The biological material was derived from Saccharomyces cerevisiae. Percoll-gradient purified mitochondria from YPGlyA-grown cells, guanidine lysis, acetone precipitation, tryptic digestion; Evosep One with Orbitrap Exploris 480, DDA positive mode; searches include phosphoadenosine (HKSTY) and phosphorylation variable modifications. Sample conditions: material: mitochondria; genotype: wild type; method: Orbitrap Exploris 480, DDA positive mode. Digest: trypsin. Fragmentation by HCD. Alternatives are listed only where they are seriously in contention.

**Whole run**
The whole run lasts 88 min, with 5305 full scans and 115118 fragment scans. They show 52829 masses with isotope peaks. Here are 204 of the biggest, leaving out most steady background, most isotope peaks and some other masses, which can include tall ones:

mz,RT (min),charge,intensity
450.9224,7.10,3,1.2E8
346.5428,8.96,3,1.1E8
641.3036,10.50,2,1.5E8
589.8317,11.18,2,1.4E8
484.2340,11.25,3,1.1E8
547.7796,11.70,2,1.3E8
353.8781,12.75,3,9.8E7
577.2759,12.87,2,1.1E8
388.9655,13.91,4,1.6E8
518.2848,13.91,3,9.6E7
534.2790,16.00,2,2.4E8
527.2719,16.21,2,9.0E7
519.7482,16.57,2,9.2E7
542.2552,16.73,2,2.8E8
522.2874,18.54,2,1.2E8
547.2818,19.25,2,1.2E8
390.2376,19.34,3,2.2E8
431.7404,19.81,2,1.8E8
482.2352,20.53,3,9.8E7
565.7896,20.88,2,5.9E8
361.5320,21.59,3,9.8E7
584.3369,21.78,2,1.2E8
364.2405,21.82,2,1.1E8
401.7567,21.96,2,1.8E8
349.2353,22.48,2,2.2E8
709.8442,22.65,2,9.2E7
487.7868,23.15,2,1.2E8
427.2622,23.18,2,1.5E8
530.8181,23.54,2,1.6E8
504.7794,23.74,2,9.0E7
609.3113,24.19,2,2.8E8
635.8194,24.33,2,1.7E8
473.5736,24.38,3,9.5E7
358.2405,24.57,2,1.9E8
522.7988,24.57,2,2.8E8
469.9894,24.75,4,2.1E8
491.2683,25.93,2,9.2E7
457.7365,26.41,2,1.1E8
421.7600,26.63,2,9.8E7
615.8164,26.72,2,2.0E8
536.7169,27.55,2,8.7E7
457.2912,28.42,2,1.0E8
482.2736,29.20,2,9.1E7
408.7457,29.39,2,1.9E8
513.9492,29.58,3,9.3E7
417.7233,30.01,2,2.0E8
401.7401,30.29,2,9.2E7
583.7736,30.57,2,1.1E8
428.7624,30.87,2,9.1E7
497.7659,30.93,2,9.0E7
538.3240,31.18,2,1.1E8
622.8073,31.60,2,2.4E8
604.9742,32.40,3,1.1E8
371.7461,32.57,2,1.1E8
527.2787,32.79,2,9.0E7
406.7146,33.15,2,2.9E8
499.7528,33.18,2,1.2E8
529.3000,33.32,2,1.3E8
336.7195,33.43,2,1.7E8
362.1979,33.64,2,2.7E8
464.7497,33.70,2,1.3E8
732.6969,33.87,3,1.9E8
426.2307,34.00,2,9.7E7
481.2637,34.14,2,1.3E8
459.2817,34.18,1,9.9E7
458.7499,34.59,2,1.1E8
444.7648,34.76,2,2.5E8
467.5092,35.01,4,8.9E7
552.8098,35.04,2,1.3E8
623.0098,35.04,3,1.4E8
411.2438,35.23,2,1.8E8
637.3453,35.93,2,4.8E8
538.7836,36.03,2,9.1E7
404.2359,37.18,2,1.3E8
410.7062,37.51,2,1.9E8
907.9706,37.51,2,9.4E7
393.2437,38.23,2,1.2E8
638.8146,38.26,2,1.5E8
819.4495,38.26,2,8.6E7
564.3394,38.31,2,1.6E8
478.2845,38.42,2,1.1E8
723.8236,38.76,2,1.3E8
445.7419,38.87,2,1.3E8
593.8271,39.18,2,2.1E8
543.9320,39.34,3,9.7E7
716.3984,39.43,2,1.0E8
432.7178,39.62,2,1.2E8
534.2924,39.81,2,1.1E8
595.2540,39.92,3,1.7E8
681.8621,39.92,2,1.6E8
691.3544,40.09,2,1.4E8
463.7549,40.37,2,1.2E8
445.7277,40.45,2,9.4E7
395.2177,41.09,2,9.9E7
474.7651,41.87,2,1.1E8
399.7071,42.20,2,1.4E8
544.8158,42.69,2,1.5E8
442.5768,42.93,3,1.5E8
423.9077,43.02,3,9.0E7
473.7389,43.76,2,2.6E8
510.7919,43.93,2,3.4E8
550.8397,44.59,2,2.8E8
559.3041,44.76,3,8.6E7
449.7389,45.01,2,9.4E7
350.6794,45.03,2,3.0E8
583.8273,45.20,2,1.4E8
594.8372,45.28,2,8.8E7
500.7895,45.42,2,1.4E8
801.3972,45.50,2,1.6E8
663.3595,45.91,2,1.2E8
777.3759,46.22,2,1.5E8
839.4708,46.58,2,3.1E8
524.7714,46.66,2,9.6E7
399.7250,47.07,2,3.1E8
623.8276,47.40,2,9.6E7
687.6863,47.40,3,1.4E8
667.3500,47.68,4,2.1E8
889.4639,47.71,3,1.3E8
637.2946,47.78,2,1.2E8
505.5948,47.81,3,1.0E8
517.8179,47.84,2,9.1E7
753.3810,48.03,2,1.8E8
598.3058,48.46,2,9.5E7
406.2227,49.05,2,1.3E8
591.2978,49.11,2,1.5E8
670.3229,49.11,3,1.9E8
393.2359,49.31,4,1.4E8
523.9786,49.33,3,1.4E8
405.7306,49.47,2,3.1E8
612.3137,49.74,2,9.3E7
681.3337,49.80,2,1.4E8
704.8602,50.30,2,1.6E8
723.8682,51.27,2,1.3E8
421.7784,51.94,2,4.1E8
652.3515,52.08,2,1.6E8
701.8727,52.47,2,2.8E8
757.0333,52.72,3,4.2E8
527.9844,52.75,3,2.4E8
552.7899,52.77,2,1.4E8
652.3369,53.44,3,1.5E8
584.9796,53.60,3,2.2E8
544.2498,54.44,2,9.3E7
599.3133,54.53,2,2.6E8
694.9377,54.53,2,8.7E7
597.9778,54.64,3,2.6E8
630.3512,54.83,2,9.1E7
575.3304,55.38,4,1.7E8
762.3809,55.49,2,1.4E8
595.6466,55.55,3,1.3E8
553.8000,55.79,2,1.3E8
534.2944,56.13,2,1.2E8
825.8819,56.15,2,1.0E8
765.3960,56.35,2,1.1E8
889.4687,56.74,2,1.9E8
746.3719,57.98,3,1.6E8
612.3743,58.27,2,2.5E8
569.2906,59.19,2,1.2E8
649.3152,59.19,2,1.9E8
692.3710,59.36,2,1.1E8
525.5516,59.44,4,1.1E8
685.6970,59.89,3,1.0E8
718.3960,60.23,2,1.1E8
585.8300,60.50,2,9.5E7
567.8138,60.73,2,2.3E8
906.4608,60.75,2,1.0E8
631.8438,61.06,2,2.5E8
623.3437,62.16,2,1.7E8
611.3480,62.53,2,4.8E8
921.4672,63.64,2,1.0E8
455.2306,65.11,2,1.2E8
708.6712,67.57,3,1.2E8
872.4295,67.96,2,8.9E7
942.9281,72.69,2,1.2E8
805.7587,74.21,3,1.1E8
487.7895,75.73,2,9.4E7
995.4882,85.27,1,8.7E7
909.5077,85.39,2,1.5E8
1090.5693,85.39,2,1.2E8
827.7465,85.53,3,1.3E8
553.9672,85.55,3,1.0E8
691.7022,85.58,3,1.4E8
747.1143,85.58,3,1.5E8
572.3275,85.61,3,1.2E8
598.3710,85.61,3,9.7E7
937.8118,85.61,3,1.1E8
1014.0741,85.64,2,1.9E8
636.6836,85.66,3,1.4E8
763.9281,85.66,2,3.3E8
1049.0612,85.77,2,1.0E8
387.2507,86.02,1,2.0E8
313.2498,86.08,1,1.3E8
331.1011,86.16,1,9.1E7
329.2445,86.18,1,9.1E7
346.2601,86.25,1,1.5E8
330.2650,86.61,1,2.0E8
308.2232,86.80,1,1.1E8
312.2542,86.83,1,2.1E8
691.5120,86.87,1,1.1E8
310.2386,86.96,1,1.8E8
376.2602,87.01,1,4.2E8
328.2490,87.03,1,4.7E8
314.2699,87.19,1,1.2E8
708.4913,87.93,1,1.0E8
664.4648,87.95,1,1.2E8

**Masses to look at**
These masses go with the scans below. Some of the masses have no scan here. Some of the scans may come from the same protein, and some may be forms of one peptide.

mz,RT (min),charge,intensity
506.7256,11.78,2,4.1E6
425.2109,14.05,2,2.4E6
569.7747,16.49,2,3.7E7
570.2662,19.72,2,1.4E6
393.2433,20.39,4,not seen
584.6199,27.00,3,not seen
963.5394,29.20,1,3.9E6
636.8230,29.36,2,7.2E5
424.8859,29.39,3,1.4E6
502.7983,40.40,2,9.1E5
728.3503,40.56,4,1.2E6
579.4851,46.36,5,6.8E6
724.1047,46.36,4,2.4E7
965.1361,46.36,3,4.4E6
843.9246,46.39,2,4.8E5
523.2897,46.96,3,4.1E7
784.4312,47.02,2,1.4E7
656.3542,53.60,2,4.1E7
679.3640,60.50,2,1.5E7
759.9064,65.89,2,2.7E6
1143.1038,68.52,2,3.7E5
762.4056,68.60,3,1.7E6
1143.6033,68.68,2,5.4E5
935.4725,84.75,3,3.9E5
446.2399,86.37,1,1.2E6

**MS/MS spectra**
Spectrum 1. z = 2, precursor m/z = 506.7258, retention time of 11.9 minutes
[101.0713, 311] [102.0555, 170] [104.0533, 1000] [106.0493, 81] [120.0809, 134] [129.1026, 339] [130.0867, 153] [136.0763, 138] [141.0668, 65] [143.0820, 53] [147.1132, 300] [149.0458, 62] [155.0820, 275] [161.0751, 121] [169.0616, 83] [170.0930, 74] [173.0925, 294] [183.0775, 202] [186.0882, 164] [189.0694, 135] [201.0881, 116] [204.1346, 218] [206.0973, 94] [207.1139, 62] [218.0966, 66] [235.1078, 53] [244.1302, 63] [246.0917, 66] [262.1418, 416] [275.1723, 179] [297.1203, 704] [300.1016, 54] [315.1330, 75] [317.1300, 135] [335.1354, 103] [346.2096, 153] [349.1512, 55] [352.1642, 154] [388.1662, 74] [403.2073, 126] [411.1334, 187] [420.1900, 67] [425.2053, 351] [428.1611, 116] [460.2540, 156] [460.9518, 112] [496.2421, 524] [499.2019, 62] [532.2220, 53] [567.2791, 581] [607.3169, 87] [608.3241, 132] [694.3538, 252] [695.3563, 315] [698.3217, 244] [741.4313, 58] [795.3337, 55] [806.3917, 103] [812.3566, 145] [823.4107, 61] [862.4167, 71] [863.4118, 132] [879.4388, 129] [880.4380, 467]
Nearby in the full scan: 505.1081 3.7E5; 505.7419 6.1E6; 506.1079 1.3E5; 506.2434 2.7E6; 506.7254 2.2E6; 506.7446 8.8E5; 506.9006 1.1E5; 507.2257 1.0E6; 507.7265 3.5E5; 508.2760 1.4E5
Peptide call: EANMAAYDK, 0.99
Identified fragments: {"imm M": 104.0533, "b3-H2O": 297.1203, "y5": 567.2791, "y4": 496.2421, "y2": 262.1418, "y3": 425.2053, "y1-H2O": 129.1026, "y1": 147.1132, "a2": 173.0925, "y6": 698.3217, "b2-H2O": 183.0775, "a1": 102.0555, "int(AN)": 186.0882, "y1-NH3": 130.0867, "y7": 812.3566, "imm Y": 136.0763, "b4-H2O": 428.1611, "b2": 201.0881, "b3": 315.1330, "int(ANMA)": 388.1662, "int(NM-CO)": 218.0966, "int(NM)": 246.0917, "y2-H2O": 244.1302, "b5-H2O": 499.2019, "int(AY-CO)": 207.1139, "y7-NH3": 795.3337, "int(AY)": 235.1078, "int(AA)": 143.0820}
Apparently also in the isolation window: MGQSFNAAGK [z=2] - b2 189.0694, y2 204.1346, y3 275.1723, b3 317.1300, y4 346.2096, y5 460.2540, y7 694.3538, y9 879.4388

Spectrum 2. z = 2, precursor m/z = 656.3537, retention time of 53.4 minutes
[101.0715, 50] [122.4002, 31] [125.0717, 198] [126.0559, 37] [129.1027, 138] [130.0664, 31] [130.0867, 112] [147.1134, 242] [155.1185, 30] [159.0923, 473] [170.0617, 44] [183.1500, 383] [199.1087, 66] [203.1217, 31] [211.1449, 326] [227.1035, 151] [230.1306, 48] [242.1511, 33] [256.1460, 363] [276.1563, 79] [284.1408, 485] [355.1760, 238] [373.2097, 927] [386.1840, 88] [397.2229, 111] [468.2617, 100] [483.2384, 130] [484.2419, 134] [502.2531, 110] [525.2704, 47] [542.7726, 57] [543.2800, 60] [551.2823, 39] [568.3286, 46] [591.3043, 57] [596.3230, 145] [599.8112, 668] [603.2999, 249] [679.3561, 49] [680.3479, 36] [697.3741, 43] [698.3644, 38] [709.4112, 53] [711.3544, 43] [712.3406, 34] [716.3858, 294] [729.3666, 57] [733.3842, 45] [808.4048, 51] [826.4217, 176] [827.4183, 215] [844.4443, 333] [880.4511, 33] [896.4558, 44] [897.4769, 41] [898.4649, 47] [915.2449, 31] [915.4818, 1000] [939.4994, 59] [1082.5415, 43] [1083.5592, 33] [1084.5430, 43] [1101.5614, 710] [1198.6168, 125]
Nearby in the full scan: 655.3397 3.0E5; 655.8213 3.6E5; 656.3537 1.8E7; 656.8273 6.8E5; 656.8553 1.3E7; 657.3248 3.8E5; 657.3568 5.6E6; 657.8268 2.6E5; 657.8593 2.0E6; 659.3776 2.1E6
Peptide call: LPWAQLTEPEK, 0.99
Identified fragments: {"y8": 915.4818, "y3": 373.2097, "y9": 1101.5614, "y10++": 599.8112, "int(PW)": 284.1408, "imm W": 159.0923, "a2": 183.1500, "int(PW-CO)": 256.1460, "y7": 844.4443, "b2": 211.1449, "y6": 716.3858, "y5": 603.2999, "y1": 147.1134, "int(PWA)": 355.1760, "y7-NH3": 827.4183, "int(EP)": 227.1035, "b5": 596.3230, "y1-H2O": 129.1027, "y4-H2O": 484.2419, "int(PWAQ)": 483.2384, "y10": 1198.6168, "y1-NH3": 130.0867, "b3": 397.2229, "y4": 502.2531, "b4": 468.2617, "int(WAQ)": 386.1840, "y2": 276.1563, "int(EP-CO)": 199.1087, "b8": 939.4994, "y9-NH3++": 542.7726, "b6": 709.4112, "imm Q": 101.0715, "a5": 568.3286, "y9-NH3": 1084.5430, "int(PWAQLT)": 697.3741, "y8-H2O": 897.4769, "y9++": 551.2823, "y9-H2O": 1083.5592, "int(QL)": 242.1511}

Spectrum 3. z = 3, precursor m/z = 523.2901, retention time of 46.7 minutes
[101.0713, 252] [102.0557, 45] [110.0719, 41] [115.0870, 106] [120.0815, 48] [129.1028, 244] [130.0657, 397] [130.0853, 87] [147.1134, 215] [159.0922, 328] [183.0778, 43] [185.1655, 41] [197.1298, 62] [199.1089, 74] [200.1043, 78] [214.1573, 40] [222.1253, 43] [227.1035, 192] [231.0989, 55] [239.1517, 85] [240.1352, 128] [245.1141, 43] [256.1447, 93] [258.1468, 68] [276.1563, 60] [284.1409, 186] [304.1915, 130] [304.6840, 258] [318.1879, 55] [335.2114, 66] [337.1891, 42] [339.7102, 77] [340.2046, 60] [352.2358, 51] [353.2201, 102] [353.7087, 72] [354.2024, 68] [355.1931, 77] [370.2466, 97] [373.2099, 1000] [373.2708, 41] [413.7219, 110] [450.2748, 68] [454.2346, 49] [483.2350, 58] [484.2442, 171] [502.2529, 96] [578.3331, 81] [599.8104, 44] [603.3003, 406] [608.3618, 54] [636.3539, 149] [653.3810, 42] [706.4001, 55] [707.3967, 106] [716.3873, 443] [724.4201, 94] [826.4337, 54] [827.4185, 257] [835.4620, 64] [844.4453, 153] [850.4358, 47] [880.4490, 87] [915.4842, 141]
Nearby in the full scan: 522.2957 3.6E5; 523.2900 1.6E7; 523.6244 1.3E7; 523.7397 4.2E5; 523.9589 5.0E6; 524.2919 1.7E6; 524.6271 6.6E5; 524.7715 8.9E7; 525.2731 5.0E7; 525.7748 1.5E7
Relative to scan 2, the neutral mass is about 256.16 Da heavier. Shared peaks include scan 2's y2, y3, y4, y5, y6, y7, y8 and y10++. Moved by the same mass: scan 2's b3 to 653.3810 (b5 here), b4 to 724.4201 (b6 here).
Peptide call: QKLPWAQLTEPEK, 0.99
Identified fragments: {"y3": 373.2099, "y6": 716.3873, "y5": 603.3003, "imm W": 159.0922, "y7-NH3": 827.4185, "a1": 101.0713, "y1-H2O": 129.1028, "y1": 147.1134, "int(EP)": 227.1035, "int(PW)": 284.1409, "y4-H2O": 484.2442, "y7": 844.4453, "b5-NH3": 636.3539, "y8": 915.4842, "b2-NH3": 240.1352, "y7-H2O++": 413.7219, "b6-NH3": 707.3967, "b3-NH3": 353.2201, "b3": 370.2466, "y4": 502.2529, "b6": 724.4201, "int(PW-CO)": 256.1447, "y1-NH3": 130.0853, "b2-H2O": 239.1517, "int(AQ)": 200.1043, "int(EP-CO)": 199.1089, "b6-H2O++": 353.7087, "y2-H2O": 258.1468, "b4-NH3": 450.2748, "b6-NH3++": 354.2024, "y2": 276.1563, "int(PWAQ)": 483.2350, "int(TE)": 231.0989, "b6-H2O": 706.4001, "b5-H2O++": 318.1879, "y7-H2O": 826.4337, "b3-H2O": 352.2358, "imm E": 102.0557, "y10++": 599.8104, "b5": 653.3810}

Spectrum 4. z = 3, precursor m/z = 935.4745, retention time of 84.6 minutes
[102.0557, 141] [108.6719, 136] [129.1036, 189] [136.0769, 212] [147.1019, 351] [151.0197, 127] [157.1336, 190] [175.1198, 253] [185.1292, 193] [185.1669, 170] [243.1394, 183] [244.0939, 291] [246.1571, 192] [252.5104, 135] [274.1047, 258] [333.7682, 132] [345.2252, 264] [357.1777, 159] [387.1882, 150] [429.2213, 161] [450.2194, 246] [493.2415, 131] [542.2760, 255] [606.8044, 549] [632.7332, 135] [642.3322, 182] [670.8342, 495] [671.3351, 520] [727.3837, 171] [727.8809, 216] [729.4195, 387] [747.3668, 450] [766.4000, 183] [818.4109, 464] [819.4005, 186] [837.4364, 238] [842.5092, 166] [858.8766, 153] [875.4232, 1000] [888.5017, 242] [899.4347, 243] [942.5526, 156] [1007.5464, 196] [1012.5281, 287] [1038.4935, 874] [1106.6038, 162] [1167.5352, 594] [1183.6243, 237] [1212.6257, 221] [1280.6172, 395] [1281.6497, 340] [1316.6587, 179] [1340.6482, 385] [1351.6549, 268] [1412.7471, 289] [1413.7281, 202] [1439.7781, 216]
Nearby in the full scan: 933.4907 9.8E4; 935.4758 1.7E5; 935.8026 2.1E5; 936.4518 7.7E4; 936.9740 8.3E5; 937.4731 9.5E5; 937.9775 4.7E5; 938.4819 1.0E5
Peptide call: IIGPNAGEM(ox)IAEAGLALEYGASAEDVAR, 0.90
Identified fragments: {"y9": 875.4232, "y10": 1038.4935, "y11": 1167.5352, "y8": 818.4109, "y7": 747.3668, "y12": 1280.6172, "b14": 1340.6482, "b10": 1012.5281, "y13": 1351.6549, "y3": 345.2252, "y1": 175.1198, "b9": 899.4347, "imm Y": 136.0769, "y2": 246.1571, "imm E": 102.0557}

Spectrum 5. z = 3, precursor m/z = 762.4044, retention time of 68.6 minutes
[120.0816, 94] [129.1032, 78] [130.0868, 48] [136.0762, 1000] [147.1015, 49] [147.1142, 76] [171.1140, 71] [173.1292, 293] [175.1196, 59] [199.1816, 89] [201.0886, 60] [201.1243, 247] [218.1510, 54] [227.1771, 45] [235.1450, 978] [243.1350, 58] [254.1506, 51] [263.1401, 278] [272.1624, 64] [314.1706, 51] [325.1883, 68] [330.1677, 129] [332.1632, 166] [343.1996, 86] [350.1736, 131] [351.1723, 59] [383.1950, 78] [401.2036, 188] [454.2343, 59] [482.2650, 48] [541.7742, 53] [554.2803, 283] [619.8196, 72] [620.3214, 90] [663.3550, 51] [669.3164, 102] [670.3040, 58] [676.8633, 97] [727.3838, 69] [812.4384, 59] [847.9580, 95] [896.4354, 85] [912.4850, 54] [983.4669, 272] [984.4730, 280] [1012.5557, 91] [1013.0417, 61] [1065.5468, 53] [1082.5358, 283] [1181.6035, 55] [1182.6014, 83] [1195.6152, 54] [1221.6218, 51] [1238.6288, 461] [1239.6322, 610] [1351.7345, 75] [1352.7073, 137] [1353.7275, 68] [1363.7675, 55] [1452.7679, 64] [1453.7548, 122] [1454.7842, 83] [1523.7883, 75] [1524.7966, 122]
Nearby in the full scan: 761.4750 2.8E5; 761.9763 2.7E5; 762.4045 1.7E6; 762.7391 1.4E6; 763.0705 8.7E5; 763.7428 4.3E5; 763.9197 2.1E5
Peptide call: YVSLEAVATIGVVSNIDHQNR, 0.99
Identified fragments: {"imm Y": 136.0762, "a2": 235.1450, "y11 iso1": 1239.6322, "y11": 1238.6288, "int(SL-CO)": 173.1292, "y9": 1082.5358, "y4": 554.2803, "y8 iso1": 984.4730, "b2": 263.1401, "y8": 983.4669, "int(SL)": 201.1243, "int(SLEA)": 401.2036, "b3-H2O": 332.1632, "b3": 350.1736, "int(SLE)": 330.1677, "y14 iso1": 1524.7966, "y5": 669.3164, "y11++ iso1": 620.3214, "int(AVAT)": 343.1996, "y7": 896.4354, "y12": 1351.7345, "y14": 1523.7883, "y11++": 619.8196, "int(AV)": 171.1140, "int(VAT)": 272.1624, "y13": 1452.7679, "int(EA)": 201.0886, "y1": 175.1196, "int(LE)": 243.1350, "y10": 1181.6035, "y9++": 541.7742, "int(LEA)": 314.1706, "int(VAT-H2O)": 254.1506}

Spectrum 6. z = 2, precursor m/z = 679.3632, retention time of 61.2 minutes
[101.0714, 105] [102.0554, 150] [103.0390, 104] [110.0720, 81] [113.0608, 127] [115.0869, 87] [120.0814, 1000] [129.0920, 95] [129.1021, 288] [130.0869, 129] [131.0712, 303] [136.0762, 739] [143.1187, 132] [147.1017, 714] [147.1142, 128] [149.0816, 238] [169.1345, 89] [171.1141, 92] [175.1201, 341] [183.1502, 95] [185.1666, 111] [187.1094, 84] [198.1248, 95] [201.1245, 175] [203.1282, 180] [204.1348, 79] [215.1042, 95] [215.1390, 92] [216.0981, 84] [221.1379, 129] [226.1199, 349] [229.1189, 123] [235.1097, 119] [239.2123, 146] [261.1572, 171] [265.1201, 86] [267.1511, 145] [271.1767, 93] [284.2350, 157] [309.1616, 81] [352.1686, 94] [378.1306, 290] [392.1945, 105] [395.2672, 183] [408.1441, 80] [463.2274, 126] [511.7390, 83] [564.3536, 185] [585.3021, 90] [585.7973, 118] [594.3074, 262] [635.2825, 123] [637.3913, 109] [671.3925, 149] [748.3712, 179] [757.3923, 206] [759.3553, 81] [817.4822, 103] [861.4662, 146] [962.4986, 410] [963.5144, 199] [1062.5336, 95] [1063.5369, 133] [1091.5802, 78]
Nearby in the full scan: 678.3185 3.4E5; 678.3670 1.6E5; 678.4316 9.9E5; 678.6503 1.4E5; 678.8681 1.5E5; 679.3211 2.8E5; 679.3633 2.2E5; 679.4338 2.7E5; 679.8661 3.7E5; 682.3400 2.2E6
Peptide call: GIPQTLLNEMGGK, 0.99
Identified fragments: {"y9": 962.4986, "y1-H2O": 129.1021, "y11++": 594.3074, "y7": 748.3712, "y3": 261.1572, "imm E": 102.0554, "y8": 861.4662, "a2": 143.1187, "y1-NH3": 130.0869, "y1": 147.1142, "y6": 635.2825, "y11-NH3++": 585.7973, "imm Q": 101.0714, "y4": 392.1945, "b2": 171.1141, "y11-H2O++": 585.3021, "y2-NH3": 187.1094, "y2": 204.1348}

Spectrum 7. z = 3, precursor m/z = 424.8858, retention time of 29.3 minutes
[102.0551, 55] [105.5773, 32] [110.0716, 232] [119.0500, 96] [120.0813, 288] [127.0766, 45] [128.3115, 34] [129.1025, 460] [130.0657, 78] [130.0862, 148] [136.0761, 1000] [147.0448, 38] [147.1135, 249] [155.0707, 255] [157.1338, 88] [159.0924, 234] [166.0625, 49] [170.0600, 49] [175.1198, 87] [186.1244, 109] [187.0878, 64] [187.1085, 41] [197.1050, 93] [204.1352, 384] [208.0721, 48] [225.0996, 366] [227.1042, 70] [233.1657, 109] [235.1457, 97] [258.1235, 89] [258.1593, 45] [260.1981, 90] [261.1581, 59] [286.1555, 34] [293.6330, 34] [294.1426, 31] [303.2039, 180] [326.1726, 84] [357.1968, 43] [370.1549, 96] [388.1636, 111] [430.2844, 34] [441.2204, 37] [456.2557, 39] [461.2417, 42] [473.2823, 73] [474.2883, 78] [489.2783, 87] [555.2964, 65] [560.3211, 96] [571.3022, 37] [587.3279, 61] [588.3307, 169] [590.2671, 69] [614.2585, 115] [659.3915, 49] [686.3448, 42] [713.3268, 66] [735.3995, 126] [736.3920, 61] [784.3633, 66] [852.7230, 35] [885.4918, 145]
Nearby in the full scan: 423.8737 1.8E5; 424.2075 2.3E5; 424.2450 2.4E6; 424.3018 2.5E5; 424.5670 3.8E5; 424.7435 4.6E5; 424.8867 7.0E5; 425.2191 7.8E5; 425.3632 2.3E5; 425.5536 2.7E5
Peptide call: YSHPEVAWVGK, 0.99
Identified fragments: {"imm Y": 136.0761, "y1-H2O": 129.1025, "y2": 204.1352, "int(SH)": 225.0996, "y1": 147.1135, "imm W": 159.0924, "imm H": 110.0716, "y3": 303.2039, "y1-NH3": 130.0862, "y8": 885.4918, "b5": 614.2585, "b3": 388.1636, "y2-H2O": 186.1244, "b3-H2O": 370.1549, "y5": 560.3211, "int(SH-CO)": 197.1050, "int(AW)": 258.1235, "y4": 489.2783, "int(PEV)": 326.1726, "int(PE)": 227.1042, "b7": 784.3633, "b6": 713.3268, "y10++": 555.2964, "imm E": 102.0551, "y6": 659.3915, "int(WV-CO)": 258.1593, "int(VAW)": 357.1968, "y2-NH3": 187.1085, "int(WV)": 286.1555}

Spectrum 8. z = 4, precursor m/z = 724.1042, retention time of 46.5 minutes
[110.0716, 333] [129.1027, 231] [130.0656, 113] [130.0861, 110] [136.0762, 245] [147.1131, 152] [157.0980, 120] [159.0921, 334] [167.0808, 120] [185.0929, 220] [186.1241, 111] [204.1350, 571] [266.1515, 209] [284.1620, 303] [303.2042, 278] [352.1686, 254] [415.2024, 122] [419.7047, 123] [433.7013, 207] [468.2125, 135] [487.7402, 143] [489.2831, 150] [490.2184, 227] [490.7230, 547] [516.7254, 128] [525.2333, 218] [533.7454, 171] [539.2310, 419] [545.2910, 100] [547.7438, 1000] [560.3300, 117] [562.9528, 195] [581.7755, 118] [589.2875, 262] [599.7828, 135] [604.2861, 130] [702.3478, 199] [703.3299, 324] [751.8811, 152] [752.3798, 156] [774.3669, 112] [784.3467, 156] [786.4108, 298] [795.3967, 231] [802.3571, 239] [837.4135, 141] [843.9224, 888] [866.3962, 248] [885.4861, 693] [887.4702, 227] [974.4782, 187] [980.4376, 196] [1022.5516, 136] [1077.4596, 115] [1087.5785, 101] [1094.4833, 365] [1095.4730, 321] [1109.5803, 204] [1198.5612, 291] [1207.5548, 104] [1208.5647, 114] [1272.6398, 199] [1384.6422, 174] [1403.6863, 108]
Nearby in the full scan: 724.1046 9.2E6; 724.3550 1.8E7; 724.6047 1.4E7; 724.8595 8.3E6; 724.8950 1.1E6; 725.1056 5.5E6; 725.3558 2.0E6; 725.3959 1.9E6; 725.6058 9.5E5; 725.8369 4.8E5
Relative to scan 7, this peptide measures about 1620.75 Da heavier. Shared peaks include scan 7's y1, y2, y3, y4 and y8.
Peptide call: TGHGHVNYNNIPSVMYSHPEVAWVGK, 0.99
Identified fragments: {"b10++": 547.7438, "y15++": 843.9224, "y8": 885.4861, "y2": 204.1350, "b9++": 490.7230, "b10-NH3++": 539.2310, "b10": 1094.4833, "imm W": 159.0921, "imm H": 110.0716, "b7": 703.3299, "int(PSV)": 284.1620, "y3": 303.2042, "b6": 589.2875, "b7++": 352.1686, "b8": 866.3962, "imm Y": 136.0762, "y14++": 795.3967, "y1-H2O": 129.1027, "b5": 490.2184, "int(PS)": 185.0929, "int(PSV-H2O)": 266.1515, "b8++": 433.7013, "y10": 1109.5803, "y11": 1272.6398, "y12++": 702.3478, "b9": 980.4376, "y15+++": 562.9528, "y13++ iso1": 752.3798, "y13++": 751.8811, "y1": 147.1131, "y4": 489.2831, "y9": 1022.5516, "b11++": 604.2861, "int(PSVM)": 415.2024, "int(VG)": 157.0980, "int(PS-H2O)": 167.0808, "b10-NH3": 1077.4596, "y2-H2O": 186.1241, "y1-NH3": 130.0861, "y12": 1403.6863}

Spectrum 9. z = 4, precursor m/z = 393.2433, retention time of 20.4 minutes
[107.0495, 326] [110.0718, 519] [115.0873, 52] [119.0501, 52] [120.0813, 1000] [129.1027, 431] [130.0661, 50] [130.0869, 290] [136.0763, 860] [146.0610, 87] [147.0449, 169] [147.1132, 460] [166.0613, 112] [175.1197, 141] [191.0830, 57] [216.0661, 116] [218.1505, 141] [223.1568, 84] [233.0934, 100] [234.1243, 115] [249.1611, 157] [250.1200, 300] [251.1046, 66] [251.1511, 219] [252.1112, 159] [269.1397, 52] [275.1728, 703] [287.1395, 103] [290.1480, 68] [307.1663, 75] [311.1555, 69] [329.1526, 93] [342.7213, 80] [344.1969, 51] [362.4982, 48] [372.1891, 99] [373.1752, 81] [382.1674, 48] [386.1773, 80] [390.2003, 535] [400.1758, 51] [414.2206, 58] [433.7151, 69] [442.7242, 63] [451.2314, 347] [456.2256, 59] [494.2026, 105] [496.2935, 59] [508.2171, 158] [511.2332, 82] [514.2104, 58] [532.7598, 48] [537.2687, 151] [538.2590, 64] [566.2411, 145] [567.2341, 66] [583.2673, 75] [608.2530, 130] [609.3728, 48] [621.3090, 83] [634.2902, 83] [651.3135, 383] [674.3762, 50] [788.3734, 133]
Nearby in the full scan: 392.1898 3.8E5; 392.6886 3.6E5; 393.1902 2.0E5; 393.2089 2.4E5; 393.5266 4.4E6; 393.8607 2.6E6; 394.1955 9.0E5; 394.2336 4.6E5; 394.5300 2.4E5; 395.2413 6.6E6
Peptide call: none found

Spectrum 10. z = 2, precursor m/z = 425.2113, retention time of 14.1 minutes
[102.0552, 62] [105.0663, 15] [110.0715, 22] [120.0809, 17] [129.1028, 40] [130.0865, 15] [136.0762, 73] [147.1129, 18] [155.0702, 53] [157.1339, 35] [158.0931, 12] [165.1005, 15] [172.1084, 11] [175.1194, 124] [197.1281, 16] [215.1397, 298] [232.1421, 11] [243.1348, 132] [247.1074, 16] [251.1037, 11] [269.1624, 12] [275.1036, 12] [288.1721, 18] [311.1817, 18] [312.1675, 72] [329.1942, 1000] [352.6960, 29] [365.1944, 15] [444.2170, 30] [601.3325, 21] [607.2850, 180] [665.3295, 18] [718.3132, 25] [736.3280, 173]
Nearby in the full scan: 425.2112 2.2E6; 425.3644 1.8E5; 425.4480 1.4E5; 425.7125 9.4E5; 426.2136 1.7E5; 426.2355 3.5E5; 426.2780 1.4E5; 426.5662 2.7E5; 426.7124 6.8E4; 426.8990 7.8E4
Peptide call: IEYDPGR, 0.99
Identified fragments: {"y3": 329.1942, "a2": 215.1397, "y5": 607.2850, "y6": 736.3280, "b2": 243.1348, "y1": 175.1194, "imm Y": 136.0762, "y3-NH3": 312.1675, "imm E": 102.0552, "y4": 444.2170, "y6-H2O": 718.3132, "y3-H2O": 311.1817, "y1-NH3": 158.0931, "y2": 232.1421}

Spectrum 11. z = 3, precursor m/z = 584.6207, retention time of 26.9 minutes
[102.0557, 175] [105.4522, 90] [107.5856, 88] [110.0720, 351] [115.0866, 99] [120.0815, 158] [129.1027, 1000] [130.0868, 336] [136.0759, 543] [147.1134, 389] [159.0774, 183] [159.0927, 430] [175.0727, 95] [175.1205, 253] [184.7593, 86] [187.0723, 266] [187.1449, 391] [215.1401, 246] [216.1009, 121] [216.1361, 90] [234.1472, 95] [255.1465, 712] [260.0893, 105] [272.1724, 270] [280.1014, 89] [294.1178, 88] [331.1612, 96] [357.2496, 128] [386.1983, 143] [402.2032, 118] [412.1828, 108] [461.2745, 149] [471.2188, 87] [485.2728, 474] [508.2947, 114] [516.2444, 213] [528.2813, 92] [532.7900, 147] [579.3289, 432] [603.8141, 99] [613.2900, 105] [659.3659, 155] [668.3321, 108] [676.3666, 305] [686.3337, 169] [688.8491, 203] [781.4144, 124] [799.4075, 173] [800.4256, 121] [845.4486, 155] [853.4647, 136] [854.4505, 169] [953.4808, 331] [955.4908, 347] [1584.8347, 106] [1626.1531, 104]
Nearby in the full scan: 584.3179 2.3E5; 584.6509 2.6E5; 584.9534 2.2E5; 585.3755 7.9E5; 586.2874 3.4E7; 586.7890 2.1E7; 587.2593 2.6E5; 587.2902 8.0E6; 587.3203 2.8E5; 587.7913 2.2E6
Peptide call: SKN(deam)ANPWGGYSQVQSK, 0.95
Identified fragments: {"y1-H2O": 129.1027, "imm Y": 136.0759, "imm W": 159.0927, "y1": 147.1134, "y1-NH3": 130.0868, "y9": 953.4808, "y6": 676.3666, "b5": 516.2444, "y4": 461.2745, "b4": 402.2032, "b6": 613.2900, "b3": 331.1612, "y2": 234.1472, "b2": 216.1361}

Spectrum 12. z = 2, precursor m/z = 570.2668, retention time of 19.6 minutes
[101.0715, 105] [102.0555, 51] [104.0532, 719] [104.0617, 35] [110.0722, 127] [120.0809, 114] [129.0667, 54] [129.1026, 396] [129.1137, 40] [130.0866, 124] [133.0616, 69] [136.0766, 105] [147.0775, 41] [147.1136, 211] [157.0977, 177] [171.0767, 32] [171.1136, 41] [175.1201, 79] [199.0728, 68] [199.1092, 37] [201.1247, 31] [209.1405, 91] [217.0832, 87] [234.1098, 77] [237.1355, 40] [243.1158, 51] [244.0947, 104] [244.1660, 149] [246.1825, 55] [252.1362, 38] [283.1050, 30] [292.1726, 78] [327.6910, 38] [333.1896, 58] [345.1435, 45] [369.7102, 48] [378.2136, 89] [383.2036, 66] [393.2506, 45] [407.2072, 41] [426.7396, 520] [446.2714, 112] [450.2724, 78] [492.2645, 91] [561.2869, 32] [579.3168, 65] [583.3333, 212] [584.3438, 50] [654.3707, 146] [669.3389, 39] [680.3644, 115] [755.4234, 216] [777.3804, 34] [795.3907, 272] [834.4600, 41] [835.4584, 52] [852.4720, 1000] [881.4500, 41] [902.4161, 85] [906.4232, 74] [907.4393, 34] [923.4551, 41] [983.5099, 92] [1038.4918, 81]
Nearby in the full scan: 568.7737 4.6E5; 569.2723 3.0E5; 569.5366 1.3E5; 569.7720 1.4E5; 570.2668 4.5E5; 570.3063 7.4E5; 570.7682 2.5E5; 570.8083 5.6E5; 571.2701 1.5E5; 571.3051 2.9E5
Peptide call: TN(deam)QDTEGFVK, 0.99
Identified fragments: {"y1-H2O": 129.1026, "y7": 795.3907, "y1": 147.1136, "y1-NH3": 130.0866, "y6": 680.3644, "imm F": 120.0809, "imm Q": 101.0715, "b2": 217.0832, "y9": 1038.4918, "y4": 450.2724, "y8-NH3": 906.4232, "b2-H2O": 199.0728, "y5": 579.3168, "y2": 246.1825, "imm E": 102.0555, "y3": 393.2506, "b3": 345.1435, "y8": 923.4551, "y7-H2O": 777.3804}

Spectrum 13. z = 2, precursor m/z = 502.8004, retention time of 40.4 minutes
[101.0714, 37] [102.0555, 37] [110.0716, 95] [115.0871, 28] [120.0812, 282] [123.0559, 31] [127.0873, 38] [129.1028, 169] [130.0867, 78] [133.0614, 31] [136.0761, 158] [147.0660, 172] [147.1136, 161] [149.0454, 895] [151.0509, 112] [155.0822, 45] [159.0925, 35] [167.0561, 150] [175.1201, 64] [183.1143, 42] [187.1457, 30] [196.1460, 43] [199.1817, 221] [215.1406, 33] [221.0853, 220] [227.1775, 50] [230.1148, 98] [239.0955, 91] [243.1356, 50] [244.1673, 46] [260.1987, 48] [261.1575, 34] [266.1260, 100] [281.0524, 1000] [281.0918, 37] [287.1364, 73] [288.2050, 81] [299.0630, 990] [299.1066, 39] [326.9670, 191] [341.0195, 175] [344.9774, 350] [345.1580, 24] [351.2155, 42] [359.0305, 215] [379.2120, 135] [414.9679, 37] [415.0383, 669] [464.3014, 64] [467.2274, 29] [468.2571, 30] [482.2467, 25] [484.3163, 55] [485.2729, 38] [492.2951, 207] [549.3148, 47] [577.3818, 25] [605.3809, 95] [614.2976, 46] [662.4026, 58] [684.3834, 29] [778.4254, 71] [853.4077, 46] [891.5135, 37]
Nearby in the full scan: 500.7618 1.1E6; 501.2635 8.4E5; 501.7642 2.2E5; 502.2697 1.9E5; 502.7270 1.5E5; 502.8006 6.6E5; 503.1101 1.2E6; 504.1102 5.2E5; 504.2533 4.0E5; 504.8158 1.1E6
Peptide call: ILGAHIIGPN, 0.80; other, 0.20
Identified fragments: {"a2": 199.1817, "b5": 492.2951, "y2": 230.1148, "imm H": 110.0716, "b6": 605.3809, "y3": 287.1364, "y8": 778.4254, "a5": 464.3014, "b2": 227.1775, "y9": 891.5135, "y1": 133.0614, "a6": 577.3818}

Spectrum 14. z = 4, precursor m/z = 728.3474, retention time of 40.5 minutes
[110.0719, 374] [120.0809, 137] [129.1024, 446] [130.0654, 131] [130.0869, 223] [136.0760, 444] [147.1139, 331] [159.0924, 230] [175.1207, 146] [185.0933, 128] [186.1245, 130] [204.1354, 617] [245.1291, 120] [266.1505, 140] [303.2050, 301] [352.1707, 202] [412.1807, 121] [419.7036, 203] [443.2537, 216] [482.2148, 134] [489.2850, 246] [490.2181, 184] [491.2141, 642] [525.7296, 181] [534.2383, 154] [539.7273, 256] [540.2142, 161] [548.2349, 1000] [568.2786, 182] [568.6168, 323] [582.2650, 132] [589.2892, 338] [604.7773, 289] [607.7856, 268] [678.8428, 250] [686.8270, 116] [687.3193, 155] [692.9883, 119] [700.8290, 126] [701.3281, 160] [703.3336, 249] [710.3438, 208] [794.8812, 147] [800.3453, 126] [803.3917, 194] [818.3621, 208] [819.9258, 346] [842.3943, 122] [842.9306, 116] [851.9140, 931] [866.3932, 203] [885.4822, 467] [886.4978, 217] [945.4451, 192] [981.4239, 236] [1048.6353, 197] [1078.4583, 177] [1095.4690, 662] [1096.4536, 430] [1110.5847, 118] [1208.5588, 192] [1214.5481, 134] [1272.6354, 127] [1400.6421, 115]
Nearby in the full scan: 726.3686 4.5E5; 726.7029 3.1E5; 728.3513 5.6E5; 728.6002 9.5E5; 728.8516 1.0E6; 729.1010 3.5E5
Compared with scan 8, the neutral mass is about 16.97 Da heavier. The peaks in common include that scan's b7++, b8, y1, y2, y3, y4, y8 and y11.
Peptide call: TGHGHVNYN(deam)NIPSVM(ox)YSHPEVAWVGK, 0.95
Identified fragments: {"b10++": 548.2349, "y15++": 851.9140, "b10": 1095.4690, "b9++": 491.2141, "y2": 204.1354, "y8": 885.4822, "y1-H2O": 129.1024, "imm Y": 136.0760, "imm H": 110.0719, "y15-CH4SO++": 819.9258, "b6": 589.2892, "y1": 147.1139, "y15+++ iso1": 568.6168, "y3": 303.2050, "b11++": 604.7773, "b10-NH3++": 539.7273, "b7": 703.3336, "y4": 489.2850, "b9": 981.4239, "imm W": 159.0924, "y1-NH3": 130.0869, "y8++": 443.2537, "y12++": 710.3438, "b8": 866.3932, "b7++": 352.1707, "y14++": 803.3917, "b11": 1208.5588, "b5": 490.2181, "y15+++": 568.2786, "b10-NH3": 1078.4583, "y12-H2O++": 701.3281, "y14-NH3++": 794.8812, "b9-H2O++": 482.2148, "y2-H2O": 186.1245, "int(PS)": 185.0933, "y11": 1272.6354, "y15-H2O++": 842.9306}

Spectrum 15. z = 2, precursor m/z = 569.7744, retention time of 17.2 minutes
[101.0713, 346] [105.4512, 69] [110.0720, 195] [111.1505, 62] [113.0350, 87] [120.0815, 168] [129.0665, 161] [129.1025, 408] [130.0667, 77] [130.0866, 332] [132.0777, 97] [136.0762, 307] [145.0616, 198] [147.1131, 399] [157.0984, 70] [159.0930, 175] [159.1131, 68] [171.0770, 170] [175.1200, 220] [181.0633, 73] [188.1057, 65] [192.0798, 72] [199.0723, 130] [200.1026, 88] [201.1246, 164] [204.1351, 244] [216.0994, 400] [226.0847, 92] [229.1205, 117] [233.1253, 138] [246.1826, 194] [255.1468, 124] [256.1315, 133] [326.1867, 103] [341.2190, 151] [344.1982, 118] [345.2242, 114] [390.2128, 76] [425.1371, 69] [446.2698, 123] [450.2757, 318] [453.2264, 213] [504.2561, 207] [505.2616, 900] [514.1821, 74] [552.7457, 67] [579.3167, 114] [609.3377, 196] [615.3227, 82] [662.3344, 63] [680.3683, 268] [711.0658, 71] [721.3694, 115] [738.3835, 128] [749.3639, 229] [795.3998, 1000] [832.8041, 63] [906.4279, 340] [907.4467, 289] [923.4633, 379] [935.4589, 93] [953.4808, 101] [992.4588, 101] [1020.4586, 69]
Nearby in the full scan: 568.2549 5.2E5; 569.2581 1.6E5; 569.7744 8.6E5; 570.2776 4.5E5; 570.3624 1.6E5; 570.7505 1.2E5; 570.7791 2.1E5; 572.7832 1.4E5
Compared with scan 12, the neutral mass is about 0.98 Da lighter. Recurring here: scan 12's y1, y2, y4, y5, y6, y7 and y8. Shifted by that mass: scan 12's b2 to 216.0994.
Peptide call: TNQDTEGFVK, 0.99
Identified fragments: {"y7": 795.3998, "y1-H2O": 129.1025, "b2": 216.0994, "y1": 147.1131, "y8": 923.4633, "imm Q": 101.0713, "y8-NH3": 906.4279, "y1-NH3": 130.0866, "y4": 450.2757, "y6": 680.3683, "y8-H2O++": 453.2264, "y2": 246.1826, "imm F": 120.0815, "b2-NH3": 199.0723, "y5": 579.3167, "b9": 992.4588, "y9-NH3": 1020.4586, "a2": 188.1057}

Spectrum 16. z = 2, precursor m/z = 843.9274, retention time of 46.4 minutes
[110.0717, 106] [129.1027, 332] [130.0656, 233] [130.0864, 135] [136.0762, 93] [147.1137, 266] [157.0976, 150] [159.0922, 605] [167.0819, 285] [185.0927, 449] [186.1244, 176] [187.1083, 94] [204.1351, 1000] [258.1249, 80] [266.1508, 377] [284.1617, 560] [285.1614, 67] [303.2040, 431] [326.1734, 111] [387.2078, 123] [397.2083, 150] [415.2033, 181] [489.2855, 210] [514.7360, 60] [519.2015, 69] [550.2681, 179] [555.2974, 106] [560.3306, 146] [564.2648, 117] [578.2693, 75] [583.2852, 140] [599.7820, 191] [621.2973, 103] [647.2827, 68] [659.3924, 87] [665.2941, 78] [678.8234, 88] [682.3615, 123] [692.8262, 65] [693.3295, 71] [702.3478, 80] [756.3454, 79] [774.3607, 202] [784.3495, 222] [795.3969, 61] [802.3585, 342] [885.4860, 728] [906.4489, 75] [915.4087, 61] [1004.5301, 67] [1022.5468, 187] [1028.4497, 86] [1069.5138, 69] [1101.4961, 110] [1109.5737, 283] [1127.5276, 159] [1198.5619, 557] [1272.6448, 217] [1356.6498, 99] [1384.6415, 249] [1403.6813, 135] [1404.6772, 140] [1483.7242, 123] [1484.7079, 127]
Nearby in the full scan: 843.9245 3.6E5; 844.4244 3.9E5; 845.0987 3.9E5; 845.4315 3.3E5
Against scan 7, this peptide measures about 414.20 Da heavier. Shared peaks include scan 7's y1, y2, y3, y4, y6, y8 and y10++. Moved by the same mass: that scan's b3 to 802.3585 (b7 here), b5 to 1028.4497 (b9 here), b6 to 1127.5276 (b10 here), b7 to 1198.5619 (b11 here).
Peptide call: PSVMYSHPEVAWVGK, 0.99
Identified fragments: {"y2": 204.1351, "y8": 885.4860, "imm W": 159.0922, "b3": 284.1617, "b11": 1198.5619, "b2": 185.0927, "y3": 303.2040, "b3-H2O": 266.1508, "b7": 802.3585, "y1-H2O": 129.1027, "b2-H2O": 167.0819, "y10": 1109.5737, "y1": 147.1137, "b12": 1384.6415, "b7-H2O": 784.3495, "y11": 1272.6448, "y4": 489.2855, "a7": 774.3607, "b11++": 599.7820, "y9": 1022.5468, "b4": 415.2033, "a5": 550.2681, "y2-H2O": 186.1244, "b10": 1127.5276, "int(PEVA)": 397.2083, "a2": 157.0976, "y12 iso1": 1404.6772, "y1-NH3": 130.0864, "y12": 1403.6813, "int(PEVAWV)": 682.3615, "a4": 387.2078, "b13": 1483.7242, "b10++": 564.2648, "int(PEV)": 326.1734, "y10++": 555.2974, "imm H": 110.0717, "a12": 1356.6498, "y2-NH3": 187.1083, "imm Y": 136.0762, "y6": 659.3924, "b9": 1028.4497, "y12++": 702.3478, "int(AW)": 258.1249, "b6": 665.2941, "b5": 578.2693, "b12++ iso1": 693.3295, "int(MYSH)": 519.2015, "b6-H2O": 647.2827, "y9-H2O": 1004.5301, "b12++": 692.8262, "y14++": 795.3969, "b9++": 514.7360}

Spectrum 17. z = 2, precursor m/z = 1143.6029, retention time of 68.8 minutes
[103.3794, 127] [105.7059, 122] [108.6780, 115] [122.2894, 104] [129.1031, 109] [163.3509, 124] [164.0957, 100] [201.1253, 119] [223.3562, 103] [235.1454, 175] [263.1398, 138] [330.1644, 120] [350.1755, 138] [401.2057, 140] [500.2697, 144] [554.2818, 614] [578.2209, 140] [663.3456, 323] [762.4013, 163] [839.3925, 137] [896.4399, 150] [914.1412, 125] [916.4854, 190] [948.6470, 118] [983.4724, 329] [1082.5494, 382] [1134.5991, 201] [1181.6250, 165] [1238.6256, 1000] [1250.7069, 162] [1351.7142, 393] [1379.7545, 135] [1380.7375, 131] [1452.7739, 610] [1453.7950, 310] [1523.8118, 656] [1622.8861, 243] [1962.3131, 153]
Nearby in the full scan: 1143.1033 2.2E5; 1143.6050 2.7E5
Peptide call: YVSLEAVATIGVVSNIDHQNR picked at isotope +1, 0.99
Identified fragments: {"y11": 1238.6256, "y14": 1523.8118, "y4": 554.2818, "y13": 1452.7739, "y12": 1351.7142, "y9": 1082.5494, "y8": 983.4724, "b6": 663.3456, "y15": 1622.8861, "parent-NH3++": 1134.5991, "b9-H2O": 916.4854, "a2": 235.1454, "y10": 1181.6250, "b7": 762.4013, "y7": 896.4399, "int(SLEA)": 401.2057, "b3": 350.1755, "b2": 263.1398, "int(SL)": 201.1253}

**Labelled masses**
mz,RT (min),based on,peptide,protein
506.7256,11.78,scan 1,EANMAAYDK,LPD1
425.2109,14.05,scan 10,IEYDPGR,RML2
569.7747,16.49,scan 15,TNQDTEGFVK,LPD1
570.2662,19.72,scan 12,TN(deam)QDTEGFVK,LPD1
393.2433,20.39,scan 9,not assigned,-
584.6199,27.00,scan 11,SKN(deam)ANPWGGYSQVQSK,COX5A (or a close relative)
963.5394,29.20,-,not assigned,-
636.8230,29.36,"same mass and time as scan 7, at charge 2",YSHPEVAWVGK,LPD1
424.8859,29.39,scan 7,YSHPEVAWVGK,LPD1
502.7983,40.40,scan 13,ILGAHIIGPN (uncertain),"LPD1, if the peptide is right"
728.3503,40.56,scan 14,TGHGHVNYN(deam)NIPSVM(ox)YSHPEVAWVGK,LPD1
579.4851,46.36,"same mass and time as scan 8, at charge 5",TGHGHVNYNNIPSVMYSHPEVAWVGK,LPD1
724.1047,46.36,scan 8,TGHGHVNYNNIPSVMYSHPEVAWVGK,LPD1
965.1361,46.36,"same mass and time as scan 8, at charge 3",TGHGHVNYNNIPSVMYSHPEVAWVGK,LPD1
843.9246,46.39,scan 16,PSVMYSHPEVAWVGK,LPD1
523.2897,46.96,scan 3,QKLPWAQLTEPEK,COX5A
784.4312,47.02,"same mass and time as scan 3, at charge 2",QKLPWAQLTEPEK,COX5A
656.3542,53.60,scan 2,LPWAQLTEPEK,COX5A
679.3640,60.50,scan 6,GIPQTLLNEMGGK,RML2
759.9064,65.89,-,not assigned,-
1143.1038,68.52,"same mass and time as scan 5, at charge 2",YVSLEAVATIGVVSNIDHQNR,RML2
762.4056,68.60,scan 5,YVSLEAVATIGVVSNIDHQNR,RML2
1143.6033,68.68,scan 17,YVSLEAVATIGVVSNIDHQNR picked at isotope +1,RML2
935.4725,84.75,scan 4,IIGPNAGEM(ox)IAEAGLALEYGASAEDVAR,LPD1
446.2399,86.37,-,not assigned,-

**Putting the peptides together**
- Scans 1, 4, 7, 8, 12, 14, 15 and 16: 6 peptides of Dihydrolipoyl dehydrogenase, mitochondrial (LPD1, P09624). These scans cover residues 370-395, 422-431, 446-473 and 487-495 of its 499 residues. Scan 13 may belong here too.
- Scans 2, 3 and 11: 3 peptides of Cytochrome c oxidase subunit 5A, mitochondrial (COX5A, P00424). These scans cover residues 57-69 and 138-153 of its 153 residues. 1 of the peptides could also come from a close relative.
- Scans 5, 6, 10 and 17: 3 peptides of Large ribosomal subunit protein uL2m (RML2, P32611). These scans cover residues 170-176, 212-224 and 296-316 of its 393 residues.